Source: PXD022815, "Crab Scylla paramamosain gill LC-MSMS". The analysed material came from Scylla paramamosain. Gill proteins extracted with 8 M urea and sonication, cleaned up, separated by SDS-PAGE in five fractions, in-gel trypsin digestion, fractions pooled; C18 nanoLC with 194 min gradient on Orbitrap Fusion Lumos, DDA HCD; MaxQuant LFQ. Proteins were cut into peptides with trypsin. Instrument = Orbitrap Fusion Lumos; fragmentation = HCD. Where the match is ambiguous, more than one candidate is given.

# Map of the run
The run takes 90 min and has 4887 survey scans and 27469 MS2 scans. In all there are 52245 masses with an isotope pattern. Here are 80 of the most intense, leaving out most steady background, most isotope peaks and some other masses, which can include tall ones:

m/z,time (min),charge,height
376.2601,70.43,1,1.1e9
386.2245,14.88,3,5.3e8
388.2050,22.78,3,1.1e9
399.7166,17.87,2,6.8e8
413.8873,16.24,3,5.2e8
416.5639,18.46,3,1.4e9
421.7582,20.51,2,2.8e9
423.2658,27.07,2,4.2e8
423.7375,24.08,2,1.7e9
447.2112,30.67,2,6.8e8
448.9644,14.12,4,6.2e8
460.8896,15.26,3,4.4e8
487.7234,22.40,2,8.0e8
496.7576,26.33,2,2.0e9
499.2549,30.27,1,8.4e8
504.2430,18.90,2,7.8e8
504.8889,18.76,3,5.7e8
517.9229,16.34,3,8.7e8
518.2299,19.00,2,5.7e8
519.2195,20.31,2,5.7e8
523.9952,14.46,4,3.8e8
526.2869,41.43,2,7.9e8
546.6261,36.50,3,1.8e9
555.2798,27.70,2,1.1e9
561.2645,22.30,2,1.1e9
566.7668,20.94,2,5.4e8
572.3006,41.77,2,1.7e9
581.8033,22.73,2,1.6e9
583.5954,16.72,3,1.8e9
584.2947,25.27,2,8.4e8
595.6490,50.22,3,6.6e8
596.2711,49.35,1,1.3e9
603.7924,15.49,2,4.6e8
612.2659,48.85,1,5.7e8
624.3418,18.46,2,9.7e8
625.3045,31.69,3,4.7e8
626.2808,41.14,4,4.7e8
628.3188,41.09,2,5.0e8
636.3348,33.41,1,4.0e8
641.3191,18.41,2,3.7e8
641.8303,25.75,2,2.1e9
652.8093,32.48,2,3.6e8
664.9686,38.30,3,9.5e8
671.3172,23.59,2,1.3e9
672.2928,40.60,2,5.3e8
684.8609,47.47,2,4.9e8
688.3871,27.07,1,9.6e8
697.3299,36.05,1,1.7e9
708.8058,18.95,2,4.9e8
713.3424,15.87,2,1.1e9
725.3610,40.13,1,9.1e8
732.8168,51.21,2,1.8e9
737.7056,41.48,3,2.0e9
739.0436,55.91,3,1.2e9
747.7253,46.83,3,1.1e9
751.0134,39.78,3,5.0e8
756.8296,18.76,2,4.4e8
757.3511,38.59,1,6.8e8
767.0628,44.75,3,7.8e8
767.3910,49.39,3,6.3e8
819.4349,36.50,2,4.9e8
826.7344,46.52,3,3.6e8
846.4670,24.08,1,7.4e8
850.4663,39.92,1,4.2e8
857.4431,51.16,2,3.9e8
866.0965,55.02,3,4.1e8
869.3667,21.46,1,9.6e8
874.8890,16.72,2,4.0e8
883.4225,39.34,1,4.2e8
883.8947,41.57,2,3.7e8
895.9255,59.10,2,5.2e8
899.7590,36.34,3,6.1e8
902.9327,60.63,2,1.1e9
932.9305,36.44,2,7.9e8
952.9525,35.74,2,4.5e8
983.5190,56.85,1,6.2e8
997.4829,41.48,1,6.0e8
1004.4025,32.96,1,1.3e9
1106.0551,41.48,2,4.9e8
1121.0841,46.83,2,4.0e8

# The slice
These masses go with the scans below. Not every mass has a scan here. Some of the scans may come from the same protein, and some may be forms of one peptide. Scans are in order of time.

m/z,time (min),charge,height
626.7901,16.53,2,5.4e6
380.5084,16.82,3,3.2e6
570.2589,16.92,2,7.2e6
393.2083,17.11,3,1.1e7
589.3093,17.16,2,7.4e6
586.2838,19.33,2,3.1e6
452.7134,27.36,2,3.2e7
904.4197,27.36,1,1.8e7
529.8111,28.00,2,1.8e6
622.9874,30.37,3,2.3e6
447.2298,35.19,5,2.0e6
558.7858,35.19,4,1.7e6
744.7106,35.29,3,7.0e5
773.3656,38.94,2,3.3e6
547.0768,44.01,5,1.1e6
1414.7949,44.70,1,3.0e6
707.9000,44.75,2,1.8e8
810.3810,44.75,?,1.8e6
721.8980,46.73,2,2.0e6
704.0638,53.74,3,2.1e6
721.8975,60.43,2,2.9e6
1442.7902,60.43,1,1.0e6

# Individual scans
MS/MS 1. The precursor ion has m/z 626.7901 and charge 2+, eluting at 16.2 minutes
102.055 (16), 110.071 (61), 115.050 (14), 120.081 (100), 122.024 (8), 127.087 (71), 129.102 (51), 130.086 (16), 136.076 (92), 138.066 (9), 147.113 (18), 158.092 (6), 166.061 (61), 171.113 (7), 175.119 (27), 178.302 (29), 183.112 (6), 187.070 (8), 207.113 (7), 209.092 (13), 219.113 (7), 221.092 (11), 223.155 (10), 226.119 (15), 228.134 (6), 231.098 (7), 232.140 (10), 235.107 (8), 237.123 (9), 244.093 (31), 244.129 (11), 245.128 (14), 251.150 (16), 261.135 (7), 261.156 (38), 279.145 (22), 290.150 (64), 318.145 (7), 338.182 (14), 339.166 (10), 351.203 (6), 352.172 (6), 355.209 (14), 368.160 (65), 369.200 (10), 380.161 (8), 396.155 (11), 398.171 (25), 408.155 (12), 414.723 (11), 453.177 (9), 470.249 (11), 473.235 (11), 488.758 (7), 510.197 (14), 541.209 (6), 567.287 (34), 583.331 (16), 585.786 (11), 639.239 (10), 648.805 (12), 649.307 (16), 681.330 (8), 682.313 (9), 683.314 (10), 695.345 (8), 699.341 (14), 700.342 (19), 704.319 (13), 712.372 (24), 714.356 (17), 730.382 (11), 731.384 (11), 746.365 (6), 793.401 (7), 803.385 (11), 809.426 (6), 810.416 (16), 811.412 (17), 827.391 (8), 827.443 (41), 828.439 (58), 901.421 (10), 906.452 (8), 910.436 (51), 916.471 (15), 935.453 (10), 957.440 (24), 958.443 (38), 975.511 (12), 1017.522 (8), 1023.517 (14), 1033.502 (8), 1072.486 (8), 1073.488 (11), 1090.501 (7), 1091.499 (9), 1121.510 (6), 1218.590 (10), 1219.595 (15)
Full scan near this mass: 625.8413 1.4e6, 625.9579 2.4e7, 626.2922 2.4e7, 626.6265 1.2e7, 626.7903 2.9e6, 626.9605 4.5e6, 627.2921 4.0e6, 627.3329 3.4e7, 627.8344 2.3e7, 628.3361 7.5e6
Sequence: (+27.99)-HLM(+15.99)DELTHGR
Match probability: 75%
Competing matches: none close
From: Cryptocyanin (O3P69_003805, A0AAW0UDB6), if the peptide is right
Marked peaks:
175.119 → y1
232.140 → y2
369.200 → y3
470.249 → y4
583.331 → y5
712.372 → y6
166.061 → b1
279.145 → b2
541.209 → b4
158.092 → y1-NH3
352.172 → y3-NH3
695.345 → y6-NH3
910.436 → y8-CH4SO
1023.517 → y9-CH4SO
261.135 → b2-H2O
957.440 → b8-CH4SO
138.066 → a1
251.150 → a2
102.055 → Imm-E
110.071 → Imm-H

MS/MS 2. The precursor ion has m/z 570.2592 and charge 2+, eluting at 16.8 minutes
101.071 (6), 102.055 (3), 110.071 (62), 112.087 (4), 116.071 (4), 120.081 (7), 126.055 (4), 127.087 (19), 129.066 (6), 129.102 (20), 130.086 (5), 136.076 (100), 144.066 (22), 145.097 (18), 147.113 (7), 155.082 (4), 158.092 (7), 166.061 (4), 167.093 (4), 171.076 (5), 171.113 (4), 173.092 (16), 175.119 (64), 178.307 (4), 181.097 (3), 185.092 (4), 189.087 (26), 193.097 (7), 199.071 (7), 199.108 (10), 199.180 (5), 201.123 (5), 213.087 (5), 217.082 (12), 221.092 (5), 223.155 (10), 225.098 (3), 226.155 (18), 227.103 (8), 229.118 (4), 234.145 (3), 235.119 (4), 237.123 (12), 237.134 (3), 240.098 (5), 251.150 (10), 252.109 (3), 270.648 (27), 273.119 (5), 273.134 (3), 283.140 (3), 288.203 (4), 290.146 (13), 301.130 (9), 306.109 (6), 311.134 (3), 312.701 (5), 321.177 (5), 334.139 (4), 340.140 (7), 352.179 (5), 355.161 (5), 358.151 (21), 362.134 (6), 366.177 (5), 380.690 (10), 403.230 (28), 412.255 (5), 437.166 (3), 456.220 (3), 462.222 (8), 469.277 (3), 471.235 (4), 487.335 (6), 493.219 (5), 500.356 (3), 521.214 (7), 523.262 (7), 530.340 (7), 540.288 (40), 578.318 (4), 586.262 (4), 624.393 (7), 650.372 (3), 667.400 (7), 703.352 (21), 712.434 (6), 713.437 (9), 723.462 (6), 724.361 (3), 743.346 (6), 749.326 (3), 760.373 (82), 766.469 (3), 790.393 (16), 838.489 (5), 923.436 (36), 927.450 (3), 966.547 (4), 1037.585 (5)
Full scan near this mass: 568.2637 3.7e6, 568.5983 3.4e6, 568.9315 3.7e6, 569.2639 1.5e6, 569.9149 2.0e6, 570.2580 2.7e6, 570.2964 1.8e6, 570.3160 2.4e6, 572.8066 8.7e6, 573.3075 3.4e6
Sequence: DTYGYHIDR
Match probability: 99%
Competing matches: none close
From: Cryptocyanin (O3P69_003805, A0AAW0UDB6)
Marked peaks:
175.119 → y1
290.146 → y2
403.230 → y3
540.288 → y4
270.648 → y4²⁺
703.352 → y5
352.179 → y5²⁺
760.373 → y6
380.690 → y6²⁺
923.436 → y7
462.222 → y7²⁺
217.082 → b2
437.166 → b4
158.092 → y1-NH3
273.119 → y2-NH3
523.262 → y4-NH3
743.346 → y6-NH3
199.071 → b2-H2O
362.134 → b3-H2O
189.087 → a2
193.097 → int(YG-CO)
201.123 → int(ID-CO)
221.092 → int(YG)
223.155 → int(HI-CO)
229.118 → int(ID)
251.150 → int(HI)
273.134 → int(YH-CO)
301.130 → int(YH)
358.151 → int(GYH)
366.177 → int(HID)
471.235 → int(GYHI)
521.214 → int(YGYH)
110.071 → Imm-H
112.087 → Imm-R-NH3
136.076 → Imm-Y

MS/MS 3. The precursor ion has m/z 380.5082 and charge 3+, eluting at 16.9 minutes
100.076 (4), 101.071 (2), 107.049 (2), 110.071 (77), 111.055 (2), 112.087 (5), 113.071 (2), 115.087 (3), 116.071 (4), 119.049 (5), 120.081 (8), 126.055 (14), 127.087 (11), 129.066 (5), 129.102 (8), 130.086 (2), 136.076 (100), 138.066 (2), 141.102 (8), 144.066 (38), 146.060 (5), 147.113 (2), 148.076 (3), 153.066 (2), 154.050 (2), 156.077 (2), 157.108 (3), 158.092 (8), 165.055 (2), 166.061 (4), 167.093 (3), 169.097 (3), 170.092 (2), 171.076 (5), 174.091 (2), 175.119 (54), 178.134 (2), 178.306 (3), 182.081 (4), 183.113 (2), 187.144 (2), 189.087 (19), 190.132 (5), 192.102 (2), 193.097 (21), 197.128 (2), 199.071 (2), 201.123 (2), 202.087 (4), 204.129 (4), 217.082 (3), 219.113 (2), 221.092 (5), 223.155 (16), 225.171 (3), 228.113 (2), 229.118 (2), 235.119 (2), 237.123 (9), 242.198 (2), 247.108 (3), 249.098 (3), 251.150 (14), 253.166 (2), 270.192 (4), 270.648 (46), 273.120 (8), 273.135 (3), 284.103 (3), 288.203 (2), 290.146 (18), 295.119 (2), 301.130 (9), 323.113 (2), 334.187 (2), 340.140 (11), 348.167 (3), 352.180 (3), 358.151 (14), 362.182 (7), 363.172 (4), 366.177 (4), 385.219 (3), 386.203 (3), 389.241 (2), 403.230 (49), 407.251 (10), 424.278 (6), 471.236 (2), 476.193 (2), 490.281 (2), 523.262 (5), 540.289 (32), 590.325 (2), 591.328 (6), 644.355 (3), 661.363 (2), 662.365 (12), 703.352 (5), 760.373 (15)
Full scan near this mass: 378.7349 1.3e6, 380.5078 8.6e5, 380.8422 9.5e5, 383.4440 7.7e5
Same neutral mass as scan 2, at another charge and at about the same time. Shared peaks include scan 2's y1, y2, y3, y4, y4²⁺, y5, y5²⁺ and y6.
Sequence: DTYGYHIDR
Match probability: 99%
Competing matches: none close
From: Cryptocyanin (O3P69_003805, A0AAW0UDB6)
Marked peaks:
175.119 → y1
290.146 → y2
403.230 → y3
540.289 → y4
270.648 → y4²⁺
703.352 → y5
352.180 → y5²⁺
760.373 → y6
217.082 → b2
157.108 → y1-H2O
158.092 → y1-NH3
273.120 → y2-NH3
385.219 → y3-H2O
386.203 → y3-NH3
523.262 → y4-NH3
199.071 → b2-H2O
189.087 → a2
193.097 → int(YG-CO)
201.123 → int(ID-CO)
221.092 → int(YG)
223.155 → int(HI-CO)
229.118 → int(ID)
251.150 → int(HI)
273.135 → int(YH-CO)
301.130 → int(YH)
358.151 → int(GYH)
366.177 → int(HID)
471.236 → int(GYHI)
110.071 → Imm-H
112.087 → Imm-R-NH3
136.076 → Imm-Y

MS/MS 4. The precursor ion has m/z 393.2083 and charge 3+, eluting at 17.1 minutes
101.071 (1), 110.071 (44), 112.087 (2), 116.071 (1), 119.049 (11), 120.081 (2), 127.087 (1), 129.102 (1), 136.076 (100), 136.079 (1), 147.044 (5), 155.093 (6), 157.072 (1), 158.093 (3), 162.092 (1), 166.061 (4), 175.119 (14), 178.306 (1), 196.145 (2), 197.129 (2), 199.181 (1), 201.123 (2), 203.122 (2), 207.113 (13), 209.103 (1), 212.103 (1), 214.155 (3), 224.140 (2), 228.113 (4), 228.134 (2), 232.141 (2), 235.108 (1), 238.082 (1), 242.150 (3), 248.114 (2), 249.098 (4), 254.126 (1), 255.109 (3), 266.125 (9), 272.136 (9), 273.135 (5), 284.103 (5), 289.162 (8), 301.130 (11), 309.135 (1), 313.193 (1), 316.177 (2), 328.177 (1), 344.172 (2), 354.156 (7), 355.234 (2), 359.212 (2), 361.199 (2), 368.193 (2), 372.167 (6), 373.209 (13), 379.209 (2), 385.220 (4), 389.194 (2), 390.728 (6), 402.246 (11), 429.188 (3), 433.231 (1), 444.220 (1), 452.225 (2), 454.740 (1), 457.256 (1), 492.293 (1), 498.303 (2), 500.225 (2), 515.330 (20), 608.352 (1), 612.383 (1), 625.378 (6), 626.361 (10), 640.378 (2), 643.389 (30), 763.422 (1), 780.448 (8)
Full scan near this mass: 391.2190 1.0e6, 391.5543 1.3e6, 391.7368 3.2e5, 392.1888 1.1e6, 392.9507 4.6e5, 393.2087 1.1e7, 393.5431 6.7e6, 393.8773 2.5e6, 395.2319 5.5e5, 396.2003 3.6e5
Sequence: YAYHQLLNR
Match probability: 99%
Competing matches: none close
From: Cryptocyanin (O3P69_003805, A0AAW0UDB6)
Marked peaks:
175.119 → y1
289.162 → y2
402.246 → y3
515.330 → y4
643.389 → y5
780.448 → y6
390.728 → y6²⁺
235.108 → b2
158.093 → y1-NH3
272.136 → y2-NH3
385.220 → y3-NH3
498.303 → y4-NH3
626.361 → y5-NH3
763.422 → y6-NH3
207.113 → a2
214.155 → int(QL-CO)
228.134 → int(LN)
242.150 → int(QL)
266.125 → int(HQ)
273.135 → int(YH-CO)
301.130 → int(YH)
355.234 → int(QLL)
372.167 → int(AYH)
379.209 → int(HQL)
429.188 → int(YHQ)
492.293 → int(HQLL)
500.225 → int(AYHQ)
101.071 → Imm-Q
110.071 → Imm-H
112.087 → Imm-R-NH3
136.076 → Imm-Y

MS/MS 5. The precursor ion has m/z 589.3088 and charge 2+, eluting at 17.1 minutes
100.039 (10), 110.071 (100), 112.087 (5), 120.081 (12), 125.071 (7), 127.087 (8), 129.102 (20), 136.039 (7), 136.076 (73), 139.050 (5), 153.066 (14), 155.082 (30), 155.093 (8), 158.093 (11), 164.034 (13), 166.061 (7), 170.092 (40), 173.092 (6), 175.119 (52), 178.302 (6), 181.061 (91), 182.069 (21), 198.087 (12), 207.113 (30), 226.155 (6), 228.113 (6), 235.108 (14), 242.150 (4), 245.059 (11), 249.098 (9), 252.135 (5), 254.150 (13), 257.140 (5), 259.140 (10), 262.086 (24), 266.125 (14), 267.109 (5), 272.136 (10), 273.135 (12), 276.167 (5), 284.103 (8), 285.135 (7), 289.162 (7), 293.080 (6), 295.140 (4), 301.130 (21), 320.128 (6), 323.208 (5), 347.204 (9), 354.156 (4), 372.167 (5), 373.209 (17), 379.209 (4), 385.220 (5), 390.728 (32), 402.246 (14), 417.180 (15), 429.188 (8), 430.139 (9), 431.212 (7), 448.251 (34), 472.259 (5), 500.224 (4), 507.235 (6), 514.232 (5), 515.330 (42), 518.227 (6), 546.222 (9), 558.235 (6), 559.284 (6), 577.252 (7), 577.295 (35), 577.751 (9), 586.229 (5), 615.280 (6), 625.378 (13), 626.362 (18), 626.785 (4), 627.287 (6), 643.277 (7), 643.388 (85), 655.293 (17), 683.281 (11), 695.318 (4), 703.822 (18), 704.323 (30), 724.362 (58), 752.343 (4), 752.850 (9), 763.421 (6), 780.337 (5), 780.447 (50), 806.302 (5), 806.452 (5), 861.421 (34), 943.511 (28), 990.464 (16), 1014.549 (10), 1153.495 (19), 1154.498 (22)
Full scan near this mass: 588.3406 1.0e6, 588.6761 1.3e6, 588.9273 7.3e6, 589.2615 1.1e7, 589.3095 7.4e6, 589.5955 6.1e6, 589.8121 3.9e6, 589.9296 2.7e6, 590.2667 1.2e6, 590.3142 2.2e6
Same neutral mass as scan 4, at another charge and at about the same time. Recurring here: that scan's b2, y1, y2, y3, y4, y5, y6 and y6²⁺.
Sequence: YAYHQLLNR
Match probability: 99%
Competing matches: none close
From: Cryptocyanin (O3P69_003805, A0AAW0UDB6)
Marked peaks:
175.119 → y1
289.162 → y2
402.246 → y3
515.330 → y4
643.388 → y5
780.447 → y6
390.728 → y6²⁺
943.511 → y7
472.259 → y7²⁺
1014.549 → y8
235.108 → b2
158.093 → y1-NH3
272.136 → y2-NH3
385.220 → y3-NH3
626.362 → y5-NH3
763.421 → y6-NH3
207.113 → a2
372.167 → int(AYH)
379.209 → int(HQL)
429.188 → int(YHQ)
500.224 → int(AYHQ)
110.071 → Imm-H
112.087 → Imm-R-NH3
136.076 → Imm-Y

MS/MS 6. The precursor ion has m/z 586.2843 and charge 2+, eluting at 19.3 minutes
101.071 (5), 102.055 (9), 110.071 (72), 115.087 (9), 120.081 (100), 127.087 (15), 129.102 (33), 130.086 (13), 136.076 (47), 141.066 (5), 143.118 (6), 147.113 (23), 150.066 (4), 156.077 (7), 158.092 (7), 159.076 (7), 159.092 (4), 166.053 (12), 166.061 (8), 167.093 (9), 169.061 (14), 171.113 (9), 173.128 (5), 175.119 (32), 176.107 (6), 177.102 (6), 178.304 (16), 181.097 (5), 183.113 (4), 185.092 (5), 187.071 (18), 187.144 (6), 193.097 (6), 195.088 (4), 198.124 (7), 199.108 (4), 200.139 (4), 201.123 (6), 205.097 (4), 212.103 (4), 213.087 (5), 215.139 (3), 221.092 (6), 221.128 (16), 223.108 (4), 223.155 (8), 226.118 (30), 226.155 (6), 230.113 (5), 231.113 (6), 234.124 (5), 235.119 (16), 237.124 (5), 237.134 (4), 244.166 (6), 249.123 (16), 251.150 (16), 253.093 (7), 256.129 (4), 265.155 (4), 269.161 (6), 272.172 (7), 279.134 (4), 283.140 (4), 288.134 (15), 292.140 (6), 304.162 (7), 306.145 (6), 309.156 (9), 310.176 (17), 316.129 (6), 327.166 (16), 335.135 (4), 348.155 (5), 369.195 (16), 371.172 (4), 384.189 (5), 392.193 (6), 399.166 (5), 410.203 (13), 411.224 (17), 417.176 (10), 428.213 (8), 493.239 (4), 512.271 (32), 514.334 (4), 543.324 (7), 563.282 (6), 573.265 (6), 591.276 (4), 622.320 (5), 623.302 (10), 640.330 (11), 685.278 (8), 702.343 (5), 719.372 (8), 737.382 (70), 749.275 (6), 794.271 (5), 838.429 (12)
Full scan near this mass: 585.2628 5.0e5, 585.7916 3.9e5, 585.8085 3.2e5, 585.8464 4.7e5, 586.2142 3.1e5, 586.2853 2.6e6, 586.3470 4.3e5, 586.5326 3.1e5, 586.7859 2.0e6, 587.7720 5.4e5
Sequence: EGFTPQTTYK
Match probability: 99%
Competing matches: none close
From: Cryptocyanin (O3P69_003805, A0AAW0UDB6)
Marked peaks:
147.113 → y1
310.176 → y2
411.224 → y3
512.271 → y4
640.330 → y5
737.382 → y6
369.195 → y6²⁺
838.429 → y7
187.071 → b2
129.102 → y1-H2O
130.086 → y1-NH3
622.320 → y5-H2O
623.302 → y5-NH3
719.372 → y6-H2O
169.061 → b2-H2O
316.129 → b3-H2O
417.176 → b4-H2O
102.055 → a1
159.076 → a2
306.145 → a3
309.156 → int(TPQ-H2O)
327.166 → int(TPQ)
428.213 → int(TPQT)
591.276 → int(PQTTY)
101.071 → Imm-Q
120.081 → Imm-F
136.076 → Imm-Y

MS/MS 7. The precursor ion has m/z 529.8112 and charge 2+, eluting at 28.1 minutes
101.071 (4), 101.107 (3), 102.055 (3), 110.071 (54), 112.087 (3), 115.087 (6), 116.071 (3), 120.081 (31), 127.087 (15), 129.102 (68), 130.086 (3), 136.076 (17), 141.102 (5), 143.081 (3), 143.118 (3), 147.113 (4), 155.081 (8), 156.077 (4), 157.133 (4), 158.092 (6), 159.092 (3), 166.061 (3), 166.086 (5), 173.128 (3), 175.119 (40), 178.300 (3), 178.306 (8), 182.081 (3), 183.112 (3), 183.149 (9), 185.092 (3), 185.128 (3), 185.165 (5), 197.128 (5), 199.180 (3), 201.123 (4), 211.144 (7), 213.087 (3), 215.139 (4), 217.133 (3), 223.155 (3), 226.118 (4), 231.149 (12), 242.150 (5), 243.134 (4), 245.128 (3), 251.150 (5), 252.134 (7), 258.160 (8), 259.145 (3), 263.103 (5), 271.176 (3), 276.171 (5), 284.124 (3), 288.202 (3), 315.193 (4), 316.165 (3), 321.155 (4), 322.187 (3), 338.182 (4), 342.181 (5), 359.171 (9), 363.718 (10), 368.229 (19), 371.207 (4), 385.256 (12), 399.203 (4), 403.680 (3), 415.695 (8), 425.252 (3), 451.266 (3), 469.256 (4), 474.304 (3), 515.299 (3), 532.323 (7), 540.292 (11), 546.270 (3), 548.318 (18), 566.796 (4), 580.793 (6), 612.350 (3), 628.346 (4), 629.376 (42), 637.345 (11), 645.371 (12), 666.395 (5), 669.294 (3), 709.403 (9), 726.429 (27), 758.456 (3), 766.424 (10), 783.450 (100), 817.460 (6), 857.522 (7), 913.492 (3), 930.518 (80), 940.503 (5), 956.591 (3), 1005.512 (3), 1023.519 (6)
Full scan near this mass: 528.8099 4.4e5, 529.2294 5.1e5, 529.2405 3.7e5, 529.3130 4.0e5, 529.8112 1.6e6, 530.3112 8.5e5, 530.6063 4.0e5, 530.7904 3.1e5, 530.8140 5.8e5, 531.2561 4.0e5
Sequence: KFGPPFPIR
Match probability: 99%
Competing matches: none close
From: Cryptocyanin (O3P69_003805, A0AAW0UDB6)
Marked peaks:
175.119 → y1
288.202 → y2
385.256 → y3
532.323 → y4
629.376 → y5
315.193 → y5²⁺
726.429 → y6
363.718 → y6²⁺
783.450 → y7
930.518 → y8
276.171 → b2
158.092 → y1-NH3
271.176 → y2-NH3
368.229 → y3-NH3
515.299 → y4-NH3
612.350 → y5-NH3
709.403 → y6-NH3
766.424 → y7-NH3
913.492 → y8-NH3
258.160 → b2-H2O
259.145 → b2-NH3
316.165 → b3-NH3
101.107 → a1
127.087 → int(GP-CO)
155.081 → int(GP)
183.149 → int(PI-CO)
211.144 → int(PI)
217.133 → int(PF-CO)
245.128 → int(PF)
252.134 → int(GPP)
342.181 → int(PPF)
399.203 → int(FGPP)
112.087 → Imm-R-NH3
120.081 → Imm-F

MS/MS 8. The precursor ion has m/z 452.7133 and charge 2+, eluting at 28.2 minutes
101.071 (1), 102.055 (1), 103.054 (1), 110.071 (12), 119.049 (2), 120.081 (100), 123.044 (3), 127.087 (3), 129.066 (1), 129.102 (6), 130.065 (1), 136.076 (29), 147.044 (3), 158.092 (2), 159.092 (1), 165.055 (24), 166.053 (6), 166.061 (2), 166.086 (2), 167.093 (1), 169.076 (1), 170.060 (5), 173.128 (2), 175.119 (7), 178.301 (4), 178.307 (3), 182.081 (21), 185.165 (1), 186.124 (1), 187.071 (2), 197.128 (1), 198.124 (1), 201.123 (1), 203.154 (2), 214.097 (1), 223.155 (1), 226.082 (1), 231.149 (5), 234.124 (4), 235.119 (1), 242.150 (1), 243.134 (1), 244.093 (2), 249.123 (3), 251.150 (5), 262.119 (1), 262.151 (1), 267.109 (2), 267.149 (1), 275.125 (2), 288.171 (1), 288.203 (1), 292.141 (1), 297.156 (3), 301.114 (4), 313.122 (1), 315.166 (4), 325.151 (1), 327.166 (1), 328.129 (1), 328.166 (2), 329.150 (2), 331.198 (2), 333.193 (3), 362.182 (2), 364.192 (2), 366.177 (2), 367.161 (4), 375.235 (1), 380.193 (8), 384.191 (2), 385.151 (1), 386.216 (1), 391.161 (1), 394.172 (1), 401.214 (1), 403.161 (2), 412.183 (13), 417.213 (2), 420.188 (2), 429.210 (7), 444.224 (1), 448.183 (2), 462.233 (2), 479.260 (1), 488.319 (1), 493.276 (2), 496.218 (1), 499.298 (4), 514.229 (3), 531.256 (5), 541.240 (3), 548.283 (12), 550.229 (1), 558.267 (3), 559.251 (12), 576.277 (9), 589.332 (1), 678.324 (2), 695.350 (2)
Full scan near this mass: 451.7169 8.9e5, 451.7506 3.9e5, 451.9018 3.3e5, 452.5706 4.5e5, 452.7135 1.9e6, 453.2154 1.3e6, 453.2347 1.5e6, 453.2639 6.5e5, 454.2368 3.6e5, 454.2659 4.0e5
Sequence: KGENFFY
Match probability: 95%
Competing matches: none close
From: Cryptocyanin (O3P69_003805, A0AAW0UDB6)
Marked peaks:
182.081 → y1
329.150 → y2
186.124 → b2
315.166 → b3
429.210 → b4
576.277 → b5
297.156 → b3-H2O
412.183 → b4-NH3
558.267 → b5-H2O
559.251 → b5-NH3
401.214 → a4
548.283 → a5
187.071 → int(GE)
226.082 → int(EN-H2O)
234.124 → int(NF-CO)
244.093 → int(EN)
262.119 → int(NF)
301.114 → int(GEN)
391.161 → int(ENF)
448.183 → int(GENF)
102.055 → Imm-E
120.081 → Imm-F
136.076 → Imm-Y

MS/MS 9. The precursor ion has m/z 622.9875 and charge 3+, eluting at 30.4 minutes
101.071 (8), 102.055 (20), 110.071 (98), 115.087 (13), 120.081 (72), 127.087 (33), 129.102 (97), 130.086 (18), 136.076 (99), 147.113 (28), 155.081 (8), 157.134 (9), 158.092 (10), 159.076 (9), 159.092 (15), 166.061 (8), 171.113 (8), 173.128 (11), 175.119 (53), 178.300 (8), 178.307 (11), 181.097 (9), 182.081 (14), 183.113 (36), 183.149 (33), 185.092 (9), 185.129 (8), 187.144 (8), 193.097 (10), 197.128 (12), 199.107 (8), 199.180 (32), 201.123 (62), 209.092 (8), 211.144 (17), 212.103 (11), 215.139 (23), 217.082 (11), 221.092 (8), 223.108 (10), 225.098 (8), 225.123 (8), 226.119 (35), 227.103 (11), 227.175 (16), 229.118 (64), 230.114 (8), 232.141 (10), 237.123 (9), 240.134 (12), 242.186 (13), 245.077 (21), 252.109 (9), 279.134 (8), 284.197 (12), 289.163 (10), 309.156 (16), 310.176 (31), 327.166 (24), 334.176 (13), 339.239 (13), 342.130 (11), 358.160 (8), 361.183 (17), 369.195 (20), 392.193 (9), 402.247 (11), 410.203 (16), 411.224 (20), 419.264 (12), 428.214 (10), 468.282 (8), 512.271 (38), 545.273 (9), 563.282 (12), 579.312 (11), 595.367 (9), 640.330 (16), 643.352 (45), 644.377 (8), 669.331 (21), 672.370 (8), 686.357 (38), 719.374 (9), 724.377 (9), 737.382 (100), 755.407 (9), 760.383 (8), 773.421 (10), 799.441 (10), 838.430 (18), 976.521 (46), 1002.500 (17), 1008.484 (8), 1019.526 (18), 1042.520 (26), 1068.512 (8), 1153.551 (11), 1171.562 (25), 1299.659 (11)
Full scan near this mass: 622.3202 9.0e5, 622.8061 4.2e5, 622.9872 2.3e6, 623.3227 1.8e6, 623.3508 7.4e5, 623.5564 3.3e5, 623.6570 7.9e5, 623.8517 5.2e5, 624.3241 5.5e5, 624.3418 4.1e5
Compared with scan 6, this peptide measures about 695.39 Da heavier. Shared peaks include that scan's y1, y2, y3, y4, y5, y6, y6²⁺ and y7.
Sequence: LDEPLKEGFTPQTTYK
Match probability: 99%
Competing matches: none close
From: Cryptocyanin (O3P69_003805, A0AAW0UDB6)
Marked peaks:
147.113 → y1
310.176 → y2
411.224 → y3
512.271 → y4
640.330 → y5
737.382 → y6
369.195 → y6²⁺
838.430 → y7
1042.520 → y9
1171.562 → y10
1299.659 → y11
755.407 → y13²⁺
229.118 → b2
358.160 → b3
129.102 → y1-H2O
130.086 → y1-NH3
719.374 → y6-H2O
1153.551 → y10-H2O
201.123 → a2
309.156 → int(TPQ-H2O)
327.166 → int(TPQ)
339.239 → int(PLK)
342.130 → int(DEP)
428.214 → int(TPQT)
468.282 → int(EPLK)
672.370 → int(PLKEGF)
101.071 → Imm-Q
102.055 → Imm-E
120.081 → Imm-F
136.076 → Imm-Y

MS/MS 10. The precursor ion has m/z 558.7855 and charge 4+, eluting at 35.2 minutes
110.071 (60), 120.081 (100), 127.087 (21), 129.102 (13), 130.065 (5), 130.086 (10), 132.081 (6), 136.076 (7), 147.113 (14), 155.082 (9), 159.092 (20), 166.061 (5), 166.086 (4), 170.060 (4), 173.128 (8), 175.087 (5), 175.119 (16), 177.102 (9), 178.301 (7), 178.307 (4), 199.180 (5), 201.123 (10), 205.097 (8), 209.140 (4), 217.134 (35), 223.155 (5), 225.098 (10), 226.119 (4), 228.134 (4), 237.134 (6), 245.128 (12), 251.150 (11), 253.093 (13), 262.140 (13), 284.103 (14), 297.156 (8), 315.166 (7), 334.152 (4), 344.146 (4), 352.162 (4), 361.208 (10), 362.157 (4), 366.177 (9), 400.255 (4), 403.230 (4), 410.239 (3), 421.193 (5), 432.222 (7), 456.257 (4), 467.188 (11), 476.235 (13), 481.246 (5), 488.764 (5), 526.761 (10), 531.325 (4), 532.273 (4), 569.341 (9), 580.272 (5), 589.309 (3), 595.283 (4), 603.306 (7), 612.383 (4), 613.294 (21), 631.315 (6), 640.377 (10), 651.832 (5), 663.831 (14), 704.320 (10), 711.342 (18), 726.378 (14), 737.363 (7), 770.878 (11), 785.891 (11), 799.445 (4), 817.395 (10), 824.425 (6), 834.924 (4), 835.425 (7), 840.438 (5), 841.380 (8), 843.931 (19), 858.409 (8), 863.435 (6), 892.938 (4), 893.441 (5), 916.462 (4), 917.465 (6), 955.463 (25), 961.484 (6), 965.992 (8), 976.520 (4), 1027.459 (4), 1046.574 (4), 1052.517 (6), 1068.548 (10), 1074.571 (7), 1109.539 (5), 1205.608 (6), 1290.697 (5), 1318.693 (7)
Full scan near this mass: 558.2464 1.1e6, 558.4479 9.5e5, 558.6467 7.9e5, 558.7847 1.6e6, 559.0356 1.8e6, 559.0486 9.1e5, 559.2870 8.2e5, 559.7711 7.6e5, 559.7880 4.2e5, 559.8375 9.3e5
Sequence: FGPPFPIRNDDIHLHDVDK
Match probability: 99%
Competing matches: none close
From: Cryptocyanin (O3P69_003805, A0AAW0UDB6)
Marked peaks:
147.113 → y1
262.140 → y2
361.208 → y3
476.235 → y4
613.294 → y5
726.378 → y6
863.435 → y7
432.222 → y7²⁺
976.520 → y8
488.764 → y8²⁺
843.931 → y14²⁺
917.465 → y15²⁺
965.992 → y16²⁺
205.097 → b2
129.102 → y1-H2O
130.086 → y1-NH3
595.283 → y5-H2O
834.924 → y14-H2O²⁺
835.425 → y14-NH3²⁺
177.102 → a2
344.146 → int(DDI)
352.162 → int(HDV)
366.177 → int(DIH)
467.188 → int(HDVD)
711.342 → int(PIRNDD)
110.071 → Imm-H
120.081 → Imm-F

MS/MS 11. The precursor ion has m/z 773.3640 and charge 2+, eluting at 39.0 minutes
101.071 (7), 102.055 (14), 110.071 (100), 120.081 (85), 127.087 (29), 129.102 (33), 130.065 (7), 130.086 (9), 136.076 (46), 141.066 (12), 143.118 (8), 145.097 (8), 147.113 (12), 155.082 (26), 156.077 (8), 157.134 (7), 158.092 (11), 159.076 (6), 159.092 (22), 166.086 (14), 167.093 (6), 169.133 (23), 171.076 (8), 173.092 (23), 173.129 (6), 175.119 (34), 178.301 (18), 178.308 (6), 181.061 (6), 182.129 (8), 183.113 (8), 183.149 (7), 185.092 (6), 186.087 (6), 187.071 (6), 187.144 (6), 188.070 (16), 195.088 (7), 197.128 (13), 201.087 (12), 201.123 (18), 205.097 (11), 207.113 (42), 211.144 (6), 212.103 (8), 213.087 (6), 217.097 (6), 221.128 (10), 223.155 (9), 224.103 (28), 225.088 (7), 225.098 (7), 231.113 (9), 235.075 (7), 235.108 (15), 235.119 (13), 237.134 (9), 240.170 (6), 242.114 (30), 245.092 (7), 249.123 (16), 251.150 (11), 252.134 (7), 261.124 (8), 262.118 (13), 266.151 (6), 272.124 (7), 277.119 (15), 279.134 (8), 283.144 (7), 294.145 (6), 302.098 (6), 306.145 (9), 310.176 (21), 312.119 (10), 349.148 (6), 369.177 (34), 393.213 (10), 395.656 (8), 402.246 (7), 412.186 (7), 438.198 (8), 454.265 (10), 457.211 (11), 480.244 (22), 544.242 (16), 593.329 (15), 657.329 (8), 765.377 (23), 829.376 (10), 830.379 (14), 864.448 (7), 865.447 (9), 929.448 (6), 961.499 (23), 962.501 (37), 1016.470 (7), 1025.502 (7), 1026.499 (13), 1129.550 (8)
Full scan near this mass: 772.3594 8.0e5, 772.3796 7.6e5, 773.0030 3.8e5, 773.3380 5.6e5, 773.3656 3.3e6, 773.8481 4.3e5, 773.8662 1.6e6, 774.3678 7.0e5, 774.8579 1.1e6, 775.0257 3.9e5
Sequence: ATSFNPVGDISM(+15.99)YK
Match probability: 99%
Competing matches: none close
From: Cryptocyanin (O3P69_003805, A0AAW0UDB6)
Marked peaks:
147.113 → y1
310.176 → y2
457.211 → y3
544.242 → y4
657.329 → y5
829.376 → y7
1025.502 → y9
173.092 → b2
129.102 → y1-H2O
130.086 → y1-NH3
393.213 → y3-CH4SO
480.244 → y4-CH4SO
593.329 → y5-CH4SO
765.377 → y7-CH4SO
864.448 → y8-CH4SO
961.499 → y9-CH4SO
155.082 → b2-H2O
242.114 → b3-H2O
145.097 → a2
272.124 → int(VGD)
349.148 → int(SFN)
369.177 → int(PVGD)
120.081 → Imm-F
136.076 → Imm-Y

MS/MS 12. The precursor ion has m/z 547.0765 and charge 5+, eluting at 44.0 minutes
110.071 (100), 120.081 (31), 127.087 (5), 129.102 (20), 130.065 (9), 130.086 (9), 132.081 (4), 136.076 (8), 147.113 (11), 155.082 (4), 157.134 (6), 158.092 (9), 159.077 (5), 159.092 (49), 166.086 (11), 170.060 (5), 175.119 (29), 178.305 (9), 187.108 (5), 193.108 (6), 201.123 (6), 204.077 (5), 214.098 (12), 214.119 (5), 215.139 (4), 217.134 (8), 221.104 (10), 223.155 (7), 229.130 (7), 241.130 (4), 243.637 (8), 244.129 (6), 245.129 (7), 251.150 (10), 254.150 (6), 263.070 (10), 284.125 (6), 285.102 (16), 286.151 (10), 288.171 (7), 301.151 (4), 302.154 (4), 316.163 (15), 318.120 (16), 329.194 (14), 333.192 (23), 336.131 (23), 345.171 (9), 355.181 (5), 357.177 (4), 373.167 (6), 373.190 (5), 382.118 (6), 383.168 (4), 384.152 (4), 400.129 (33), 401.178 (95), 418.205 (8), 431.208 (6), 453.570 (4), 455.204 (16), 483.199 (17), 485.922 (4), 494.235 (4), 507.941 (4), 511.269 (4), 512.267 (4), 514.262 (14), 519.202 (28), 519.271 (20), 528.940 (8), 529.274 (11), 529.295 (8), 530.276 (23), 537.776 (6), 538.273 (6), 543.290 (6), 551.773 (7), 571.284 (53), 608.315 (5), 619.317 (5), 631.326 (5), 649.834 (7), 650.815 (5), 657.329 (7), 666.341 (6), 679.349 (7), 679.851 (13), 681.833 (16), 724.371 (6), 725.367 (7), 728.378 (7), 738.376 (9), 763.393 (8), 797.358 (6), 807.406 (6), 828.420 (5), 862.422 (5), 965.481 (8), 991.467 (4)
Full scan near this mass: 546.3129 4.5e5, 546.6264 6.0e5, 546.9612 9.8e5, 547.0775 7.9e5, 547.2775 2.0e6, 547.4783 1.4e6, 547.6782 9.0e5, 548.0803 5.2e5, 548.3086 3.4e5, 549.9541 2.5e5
Sequence: REDIGVGTHHLM(+15.99)IHLENPFWWK
Match probability: 99%
Competing matches: none close
From: Cryptocyanin (O3P69_003805, A0AAW0UDB6)
Marked peaks:
147.113 → y1
333.192 → y2
519.271 → y3
666.341 → y4
763.393 → y5
286.151 → b2
401.178 → b3
514.262 → b4
571.284 → b5
828.420 → b8
965.481 → b9
551.773 → b10²⁺
608.315 → b11²⁺
681.833 → b12²⁺
738.376 → b13²⁺
538.273 → b14³⁺
862.422 → b21³⁺
129.102 → y1-H2O
130.086 → y1-NH3
316.163 → y2-NH3
383.168 → b3-H2O
384.152 → b3-NH3
355.181 → b7-H2O²⁺
543.290 → a5
159.077 → int(GT)
214.119 → int(GVG)
217.134 → int(PF-CO)
223.155 → int(HL-CO)
245.129 → int(PF)
251.150 → int(HL)
345.171 → int(WW-CO)
357.177 → int(LEN)
373.167 → int(WW)
431.208 → int(PFW)
494.235 → int(HLEN)
511.269 → int(HLM(+15.99)I)
110.071 → Imm-H
120.081 → Imm-F
159.092 → Imm-W

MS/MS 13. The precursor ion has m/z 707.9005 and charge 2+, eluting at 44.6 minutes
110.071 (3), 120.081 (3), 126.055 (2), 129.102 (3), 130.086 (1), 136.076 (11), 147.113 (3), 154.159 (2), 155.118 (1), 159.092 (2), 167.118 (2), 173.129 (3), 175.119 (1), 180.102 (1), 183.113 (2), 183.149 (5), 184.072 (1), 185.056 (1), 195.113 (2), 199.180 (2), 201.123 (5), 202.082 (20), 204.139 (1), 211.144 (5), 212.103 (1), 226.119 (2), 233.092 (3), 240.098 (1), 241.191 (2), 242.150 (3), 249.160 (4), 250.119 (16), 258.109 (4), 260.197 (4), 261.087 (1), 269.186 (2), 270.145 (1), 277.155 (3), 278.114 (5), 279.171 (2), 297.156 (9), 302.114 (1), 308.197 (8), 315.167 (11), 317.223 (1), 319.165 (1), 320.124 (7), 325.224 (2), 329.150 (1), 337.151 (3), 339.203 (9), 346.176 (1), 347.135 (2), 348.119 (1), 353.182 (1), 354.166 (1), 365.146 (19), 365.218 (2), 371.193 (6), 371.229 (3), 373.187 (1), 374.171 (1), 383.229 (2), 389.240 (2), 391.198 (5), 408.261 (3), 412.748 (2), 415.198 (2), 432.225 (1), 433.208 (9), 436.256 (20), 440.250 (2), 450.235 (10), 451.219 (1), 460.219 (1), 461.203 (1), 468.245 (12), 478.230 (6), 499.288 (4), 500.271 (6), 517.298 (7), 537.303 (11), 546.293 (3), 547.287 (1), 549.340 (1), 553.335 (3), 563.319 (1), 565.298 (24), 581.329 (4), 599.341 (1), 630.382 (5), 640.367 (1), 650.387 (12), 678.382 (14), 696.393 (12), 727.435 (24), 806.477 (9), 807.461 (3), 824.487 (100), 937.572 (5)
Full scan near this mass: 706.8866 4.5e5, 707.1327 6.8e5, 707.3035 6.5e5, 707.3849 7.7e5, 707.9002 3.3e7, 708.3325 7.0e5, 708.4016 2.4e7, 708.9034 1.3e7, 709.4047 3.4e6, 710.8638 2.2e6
Sequence: ISNYLPPLQELK
Match probability: 99%
Competing matches: none close
From: Cryptocyanin (O3P69_003805, A0AAW0UDB6)
Marked peaks:
147.113 → y1
260.197 → y2
389.240 → y3
517.298 → y4
630.382 → y5
727.435 → y6
824.487 → y7
412.748 → y7²⁺
937.572 → y8
201.123 → b2
315.167 → b3
478.230 → b4
129.102 → y1-H2O
130.086 → y1-NH3
371.229 → y3-H2O
499.288 → y4-H2O
500.271 → y4-NH3
806.477 → y7-H2O
807.461 → y7-NH3
183.113 → b2-H2O
297.156 → b3-H2O
460.219 → b4-H2O
461.203 → b4-NH3
173.129 → a2
450.235 → a4
167.118 → int(PP-CO)
183.149 → int(LP-CO)
184.072 → int(SN-H2O)
195.113 → int(PP)
202.082 → int(SN)
211.144 → int(LP)
240.098 → int(QE-H2O)
242.150 → int(LQ)
249.160 → int(YL-CO)
250.119 → int(NY-CO)
258.109 → int(QE)
277.155 → int(YL)
278.114 → int(NY)
308.197 → int(LPP)
339.203 → int(PLQ)
347.135 → int(SNY-H2O)
353.182 → int(LQE-H2O)
365.146 → int(SNY)
371.193 → int(LQE)
391.198 → int(NYL)
436.256 → int(PPLQ)
468.245 → int(PLQE)
565.298 → int(PPLQE)
581.329 → int(PLQEL)
678.382 → int(PPLQEL)
136.076 → Imm-Y

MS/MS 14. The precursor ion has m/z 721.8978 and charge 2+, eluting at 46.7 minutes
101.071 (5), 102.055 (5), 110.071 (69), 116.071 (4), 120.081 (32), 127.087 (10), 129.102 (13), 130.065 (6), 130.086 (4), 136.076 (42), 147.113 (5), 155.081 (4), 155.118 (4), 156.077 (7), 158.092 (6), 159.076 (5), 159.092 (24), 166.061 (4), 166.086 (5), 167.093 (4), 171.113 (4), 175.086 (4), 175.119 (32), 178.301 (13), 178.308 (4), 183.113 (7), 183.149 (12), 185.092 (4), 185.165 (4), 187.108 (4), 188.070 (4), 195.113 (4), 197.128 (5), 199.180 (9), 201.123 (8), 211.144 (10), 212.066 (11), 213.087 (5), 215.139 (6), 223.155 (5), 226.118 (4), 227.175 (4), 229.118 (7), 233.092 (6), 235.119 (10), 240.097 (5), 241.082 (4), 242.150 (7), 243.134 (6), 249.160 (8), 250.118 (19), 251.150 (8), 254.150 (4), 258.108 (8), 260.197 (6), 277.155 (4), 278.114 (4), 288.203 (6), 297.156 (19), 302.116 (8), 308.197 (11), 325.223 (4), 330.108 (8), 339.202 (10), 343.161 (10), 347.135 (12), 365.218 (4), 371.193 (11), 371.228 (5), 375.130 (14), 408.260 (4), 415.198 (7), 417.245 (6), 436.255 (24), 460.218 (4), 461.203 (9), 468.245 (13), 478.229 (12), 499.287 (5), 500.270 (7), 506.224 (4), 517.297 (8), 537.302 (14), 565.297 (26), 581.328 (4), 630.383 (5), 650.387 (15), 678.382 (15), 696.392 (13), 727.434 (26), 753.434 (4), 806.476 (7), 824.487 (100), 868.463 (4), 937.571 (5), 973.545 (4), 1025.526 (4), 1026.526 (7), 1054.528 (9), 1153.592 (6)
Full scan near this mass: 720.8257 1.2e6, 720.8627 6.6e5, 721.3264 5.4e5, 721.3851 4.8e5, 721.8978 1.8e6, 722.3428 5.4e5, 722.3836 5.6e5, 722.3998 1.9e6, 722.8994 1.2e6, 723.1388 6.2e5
Compared with scan 13, this peptide measures about 27.99 Da heavier. Shared peaks include scan 13's y1, y2, y4, y5, y6, y7 and y8. Shifted by that mass: that scan's b2 to 229.118, b3 to 343.161, b4 to 506.224.
Sequence: (+27.99)-ISNYLPPLQELK
Match probability: 55%
Competing matches: none close
From: Cryptocyanin (O3P69_003805, A0AAW0UDB6), if the peptide is right
Marked peaks:
147.113 → y1
260.197 → y2
517.297 → y4
630.383 → y5
727.434 → y6
824.487 → y7
937.571 → y8
229.118 → b2
343.161 → b3
506.224 → b4
129.102 → y1-H2O
130.086 → y1-NH3
371.228 → y3-H2O
499.287 → y4-H2O
500.270 → y4-NH3
806.476 → y7-H2O
201.123 → a2
478.229 → a4
308.197 → int(LPP)
339.202 → int(PLQ)
371.193 → int(LQE)
436.255 → int(PPLQ)
468.245 → int(PLQE)
565.297 → int(PPLQE)
581.328 → int(PLQEL)
678.382 → int(PPLQEL)
101.071 → Imm-Q
102.055 → Imm-E
136.076 → Imm-Y

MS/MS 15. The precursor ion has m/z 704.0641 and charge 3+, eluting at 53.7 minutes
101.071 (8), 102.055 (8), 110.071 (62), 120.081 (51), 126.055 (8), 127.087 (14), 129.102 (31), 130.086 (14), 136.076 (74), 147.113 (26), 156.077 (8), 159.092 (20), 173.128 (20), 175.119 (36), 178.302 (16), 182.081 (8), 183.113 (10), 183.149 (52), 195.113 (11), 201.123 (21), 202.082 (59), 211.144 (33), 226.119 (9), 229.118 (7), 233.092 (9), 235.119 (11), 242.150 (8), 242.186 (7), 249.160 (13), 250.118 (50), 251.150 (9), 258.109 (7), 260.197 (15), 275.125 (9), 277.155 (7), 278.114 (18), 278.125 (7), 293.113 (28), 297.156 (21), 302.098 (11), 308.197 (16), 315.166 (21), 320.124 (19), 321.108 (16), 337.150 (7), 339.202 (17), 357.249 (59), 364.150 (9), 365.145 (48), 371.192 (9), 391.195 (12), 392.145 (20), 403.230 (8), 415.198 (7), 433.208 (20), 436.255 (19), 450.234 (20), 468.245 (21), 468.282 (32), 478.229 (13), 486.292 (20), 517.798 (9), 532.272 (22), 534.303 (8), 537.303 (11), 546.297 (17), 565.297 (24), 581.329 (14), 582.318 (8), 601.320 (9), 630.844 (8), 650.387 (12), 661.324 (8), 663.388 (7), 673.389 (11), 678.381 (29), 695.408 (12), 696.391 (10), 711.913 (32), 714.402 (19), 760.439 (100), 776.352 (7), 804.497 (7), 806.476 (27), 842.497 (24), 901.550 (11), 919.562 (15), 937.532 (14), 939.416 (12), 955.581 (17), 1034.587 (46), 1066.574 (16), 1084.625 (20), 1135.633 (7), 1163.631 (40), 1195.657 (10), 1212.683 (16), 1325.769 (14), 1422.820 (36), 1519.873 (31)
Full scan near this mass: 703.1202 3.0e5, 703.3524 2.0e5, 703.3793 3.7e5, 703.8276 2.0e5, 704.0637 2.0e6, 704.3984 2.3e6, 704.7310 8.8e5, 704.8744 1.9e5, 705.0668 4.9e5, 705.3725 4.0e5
Relative to scan 13, this peptide measures about 695.38 Da heavier. The peaks in common include scan 13's b2, b3, b4, y1 and y2. Moved by the same mass: that scan's y3 to 1084.625 (y9 here), y4 to 1212.683 (y10 here), y5 to 1325.769 (y11 here), y6 to 1422.820 (y12 here), y7 to 1519.873 (y13 here).
Sequence: ISNYLPPLQELKLDEPLK
Match probability: 99%
Competing matches: none close
From: Cryptocyanin (O3P69_003805, A0AAW0UDB6)
Marked peaks:
147.113 → y1
260.197 → y2
357.249 → y3
486.292 → y4
601.320 → y5
714.402 → y6
842.497 → y7
955.581 → y8
1084.625 → y9
1212.683 → y10
1325.769 → y11
663.388 → y11²⁺
1422.820 → y12
711.913 → y12²⁺
1519.873 → y13
760.439 → y13²⁺
201.123 → b2
315.166 → b3
478.229 → b4
129.102 → y1-H2O
130.086 → y1-NH3
242.186 → y2-H2O
468.282 → y4-H2O
696.391 → y6-H2O
534.303 → y9-NH3²⁺
1195.657 → y10-NH3
183.113 → b2-H2O
297.156 → b3-H2O
173.128 → a2
450.234 → a4
308.197 → int(LPP)
339.202 → int(PLQ)
365.145 → int(SNY)
371.192 → int(LQE)
391.195 → int(NYL)
436.255 → int(PPLQ)
468.245 → int(PLQE)
565.297 → int(PPLQE)
581.329 → int(PLQEL)
678.381 → int(PPLQEL)
101.071 → Imm-Q
102.055 → Imm-E
136.076 → Imm-Y

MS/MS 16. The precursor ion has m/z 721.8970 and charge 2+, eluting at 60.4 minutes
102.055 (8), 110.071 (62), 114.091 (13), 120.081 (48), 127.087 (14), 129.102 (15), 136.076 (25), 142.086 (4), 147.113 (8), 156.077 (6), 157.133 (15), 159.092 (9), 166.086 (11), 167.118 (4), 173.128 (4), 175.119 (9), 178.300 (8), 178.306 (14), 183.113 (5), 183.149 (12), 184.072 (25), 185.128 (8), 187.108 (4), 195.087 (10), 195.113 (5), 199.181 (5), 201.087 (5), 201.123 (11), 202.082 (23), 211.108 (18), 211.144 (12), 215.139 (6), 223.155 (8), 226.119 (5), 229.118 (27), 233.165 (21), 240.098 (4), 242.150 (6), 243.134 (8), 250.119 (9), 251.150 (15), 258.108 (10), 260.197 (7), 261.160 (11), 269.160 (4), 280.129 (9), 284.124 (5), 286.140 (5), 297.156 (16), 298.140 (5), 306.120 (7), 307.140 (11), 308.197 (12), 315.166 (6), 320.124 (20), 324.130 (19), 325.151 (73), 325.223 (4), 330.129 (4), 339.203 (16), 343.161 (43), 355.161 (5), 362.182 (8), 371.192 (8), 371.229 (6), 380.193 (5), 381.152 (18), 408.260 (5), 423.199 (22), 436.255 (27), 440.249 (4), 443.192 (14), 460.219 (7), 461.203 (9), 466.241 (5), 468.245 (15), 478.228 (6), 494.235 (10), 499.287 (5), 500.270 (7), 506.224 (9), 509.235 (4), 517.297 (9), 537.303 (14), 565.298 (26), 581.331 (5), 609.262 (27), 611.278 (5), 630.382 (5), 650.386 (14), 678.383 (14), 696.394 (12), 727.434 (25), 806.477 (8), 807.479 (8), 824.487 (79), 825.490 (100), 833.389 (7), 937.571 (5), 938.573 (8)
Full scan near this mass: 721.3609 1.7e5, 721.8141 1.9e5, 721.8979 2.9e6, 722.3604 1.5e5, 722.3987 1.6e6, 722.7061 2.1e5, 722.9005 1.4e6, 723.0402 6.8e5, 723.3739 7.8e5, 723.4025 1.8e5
Against scan 13, this peptide measures about 27.99 Da heavier. Shared peaks include scan 13's y1, y2, y4, y5, y6, y7 and y8. Moved by the same mass: scan 13's b2 to 229.118, b3 to 343.161, b4 to 506.224.
Sequence: (+27.99)-ISNYLPPLQELK
Match probability: 90%
Competing matches: none close
From: Cryptocyanin (O3P69_003805, A0AAW0UDB6)
Marked peaks:
147.113 → y1
260.197 → y2
517.297 → y4
630.382 → y5
727.434 → y6
824.487 → y7
937.571 → y8
142.086 → b1
229.118 → b2
343.161 → b3
506.224 → b4
129.102 → y1-H2O
371.229 → y3-H2O
499.287 → y4-H2O
500.270 → y4-NH3
806.477 → y7-H2O
211.108 → b2-H2O
325.151 → b3-H2O
114.091 → a1
201.123 → a2
315.166 → a3
478.228 → a4
308.197 → int(LPP)
339.203 → int(PLQ)
371.192 → int(LQE)
436.255 → int(PPLQ)
468.245 → int(PLQE)
565.298 → int(PPLQE)
581.331 → int(PLQEL)
678.383 → int(PPLQEL)
102.055 → Imm-E
136.076 → Imm-Y
807.479 → y7-H2O iso1

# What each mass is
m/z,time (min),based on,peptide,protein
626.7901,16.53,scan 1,(+27.99)-HLM(+15.99)DELTHGR (uncertain),"Cryptocyanin (A0AAW0UDB6), if the peptide is right"
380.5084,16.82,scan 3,DTYGYHIDR,Cryptocyanin (A0AAW0UDB6)
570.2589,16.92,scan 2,DTYGYHIDR,Cryptocyanin (A0AAW0UDB6)
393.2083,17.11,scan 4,YAYHQLLNR,Cryptocyanin (A0AAW0UDB6)
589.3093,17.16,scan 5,YAYHQLLNR,Cryptocyanin (A0AAW0UDB6)
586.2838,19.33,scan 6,EGFTPQTTYK,Cryptocyanin (A0AAW0UDB6)
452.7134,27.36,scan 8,KGENFFY,Cryptocyanin (A0AAW0UDB6)
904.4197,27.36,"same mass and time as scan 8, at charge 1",KGENFFY,Cryptocyanin (A0AAW0UDB6)
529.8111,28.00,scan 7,KFGPPFPIR,Cryptocyanin (A0AAW0UDB6)
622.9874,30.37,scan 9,LDEPLKEGFTPQTTYK,Cryptocyanin (A0AAW0UDB6)
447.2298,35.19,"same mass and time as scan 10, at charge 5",FGPPFPIRNDDIHLHDVDK,Cryptocyanin (A0AAW0UDB6)
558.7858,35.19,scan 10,FGPPFPIRNDDIHLHDVDK,Cryptocyanin (A0AAW0UDB6)
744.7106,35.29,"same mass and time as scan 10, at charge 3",FGPPFPIRNDDIHLHDVDK,Cryptocyanin (A0AAW0UDB6)
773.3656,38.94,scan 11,ATSFNPVGDISM(+15.99)YK,Cryptocyanin (A0AAW0UDB6)
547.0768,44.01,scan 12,REDIGVGTHHLM(+15.99)IHLENPFWWK,Cryptocyanin (A0AAW0UDB6)
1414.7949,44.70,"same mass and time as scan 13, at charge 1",ISNYLPPLQELK,Cryptocyanin (A0AAW0UDB6)
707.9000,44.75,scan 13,ISNYLPPLQELK,Cryptocyanin (A0AAW0UDB6)
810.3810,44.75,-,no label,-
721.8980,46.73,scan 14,(+27.99)-ISNYLPPLQELK (uncertain),"Cryptocyanin (A0AAW0UDB6), if the peptide is right"
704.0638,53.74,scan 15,ISNYLPPLQELKLDEPLK,Cryptocyanin (A0AAW0UDB6)
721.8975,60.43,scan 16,(+27.99)-ISNYLPPLQELK,Cryptocyanin (A0AAW0UDB6)
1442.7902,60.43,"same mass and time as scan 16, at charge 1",(+27.99)-ISNYLPPLQELK,Cryptocyanin (A0AAW0UDB6)

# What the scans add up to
- Scans 2, 3, 4, 5, 6, 7, 8, 9, 10, 11, 12, 13, 15 and 16: 11 peptides of Cryptocyanin (O3P69_003805, A0AAW0UDB6). These scans cover residues 58-71, 210-255 and 261-307 of its 678 residues. Scans 1 and 14 may belong here too.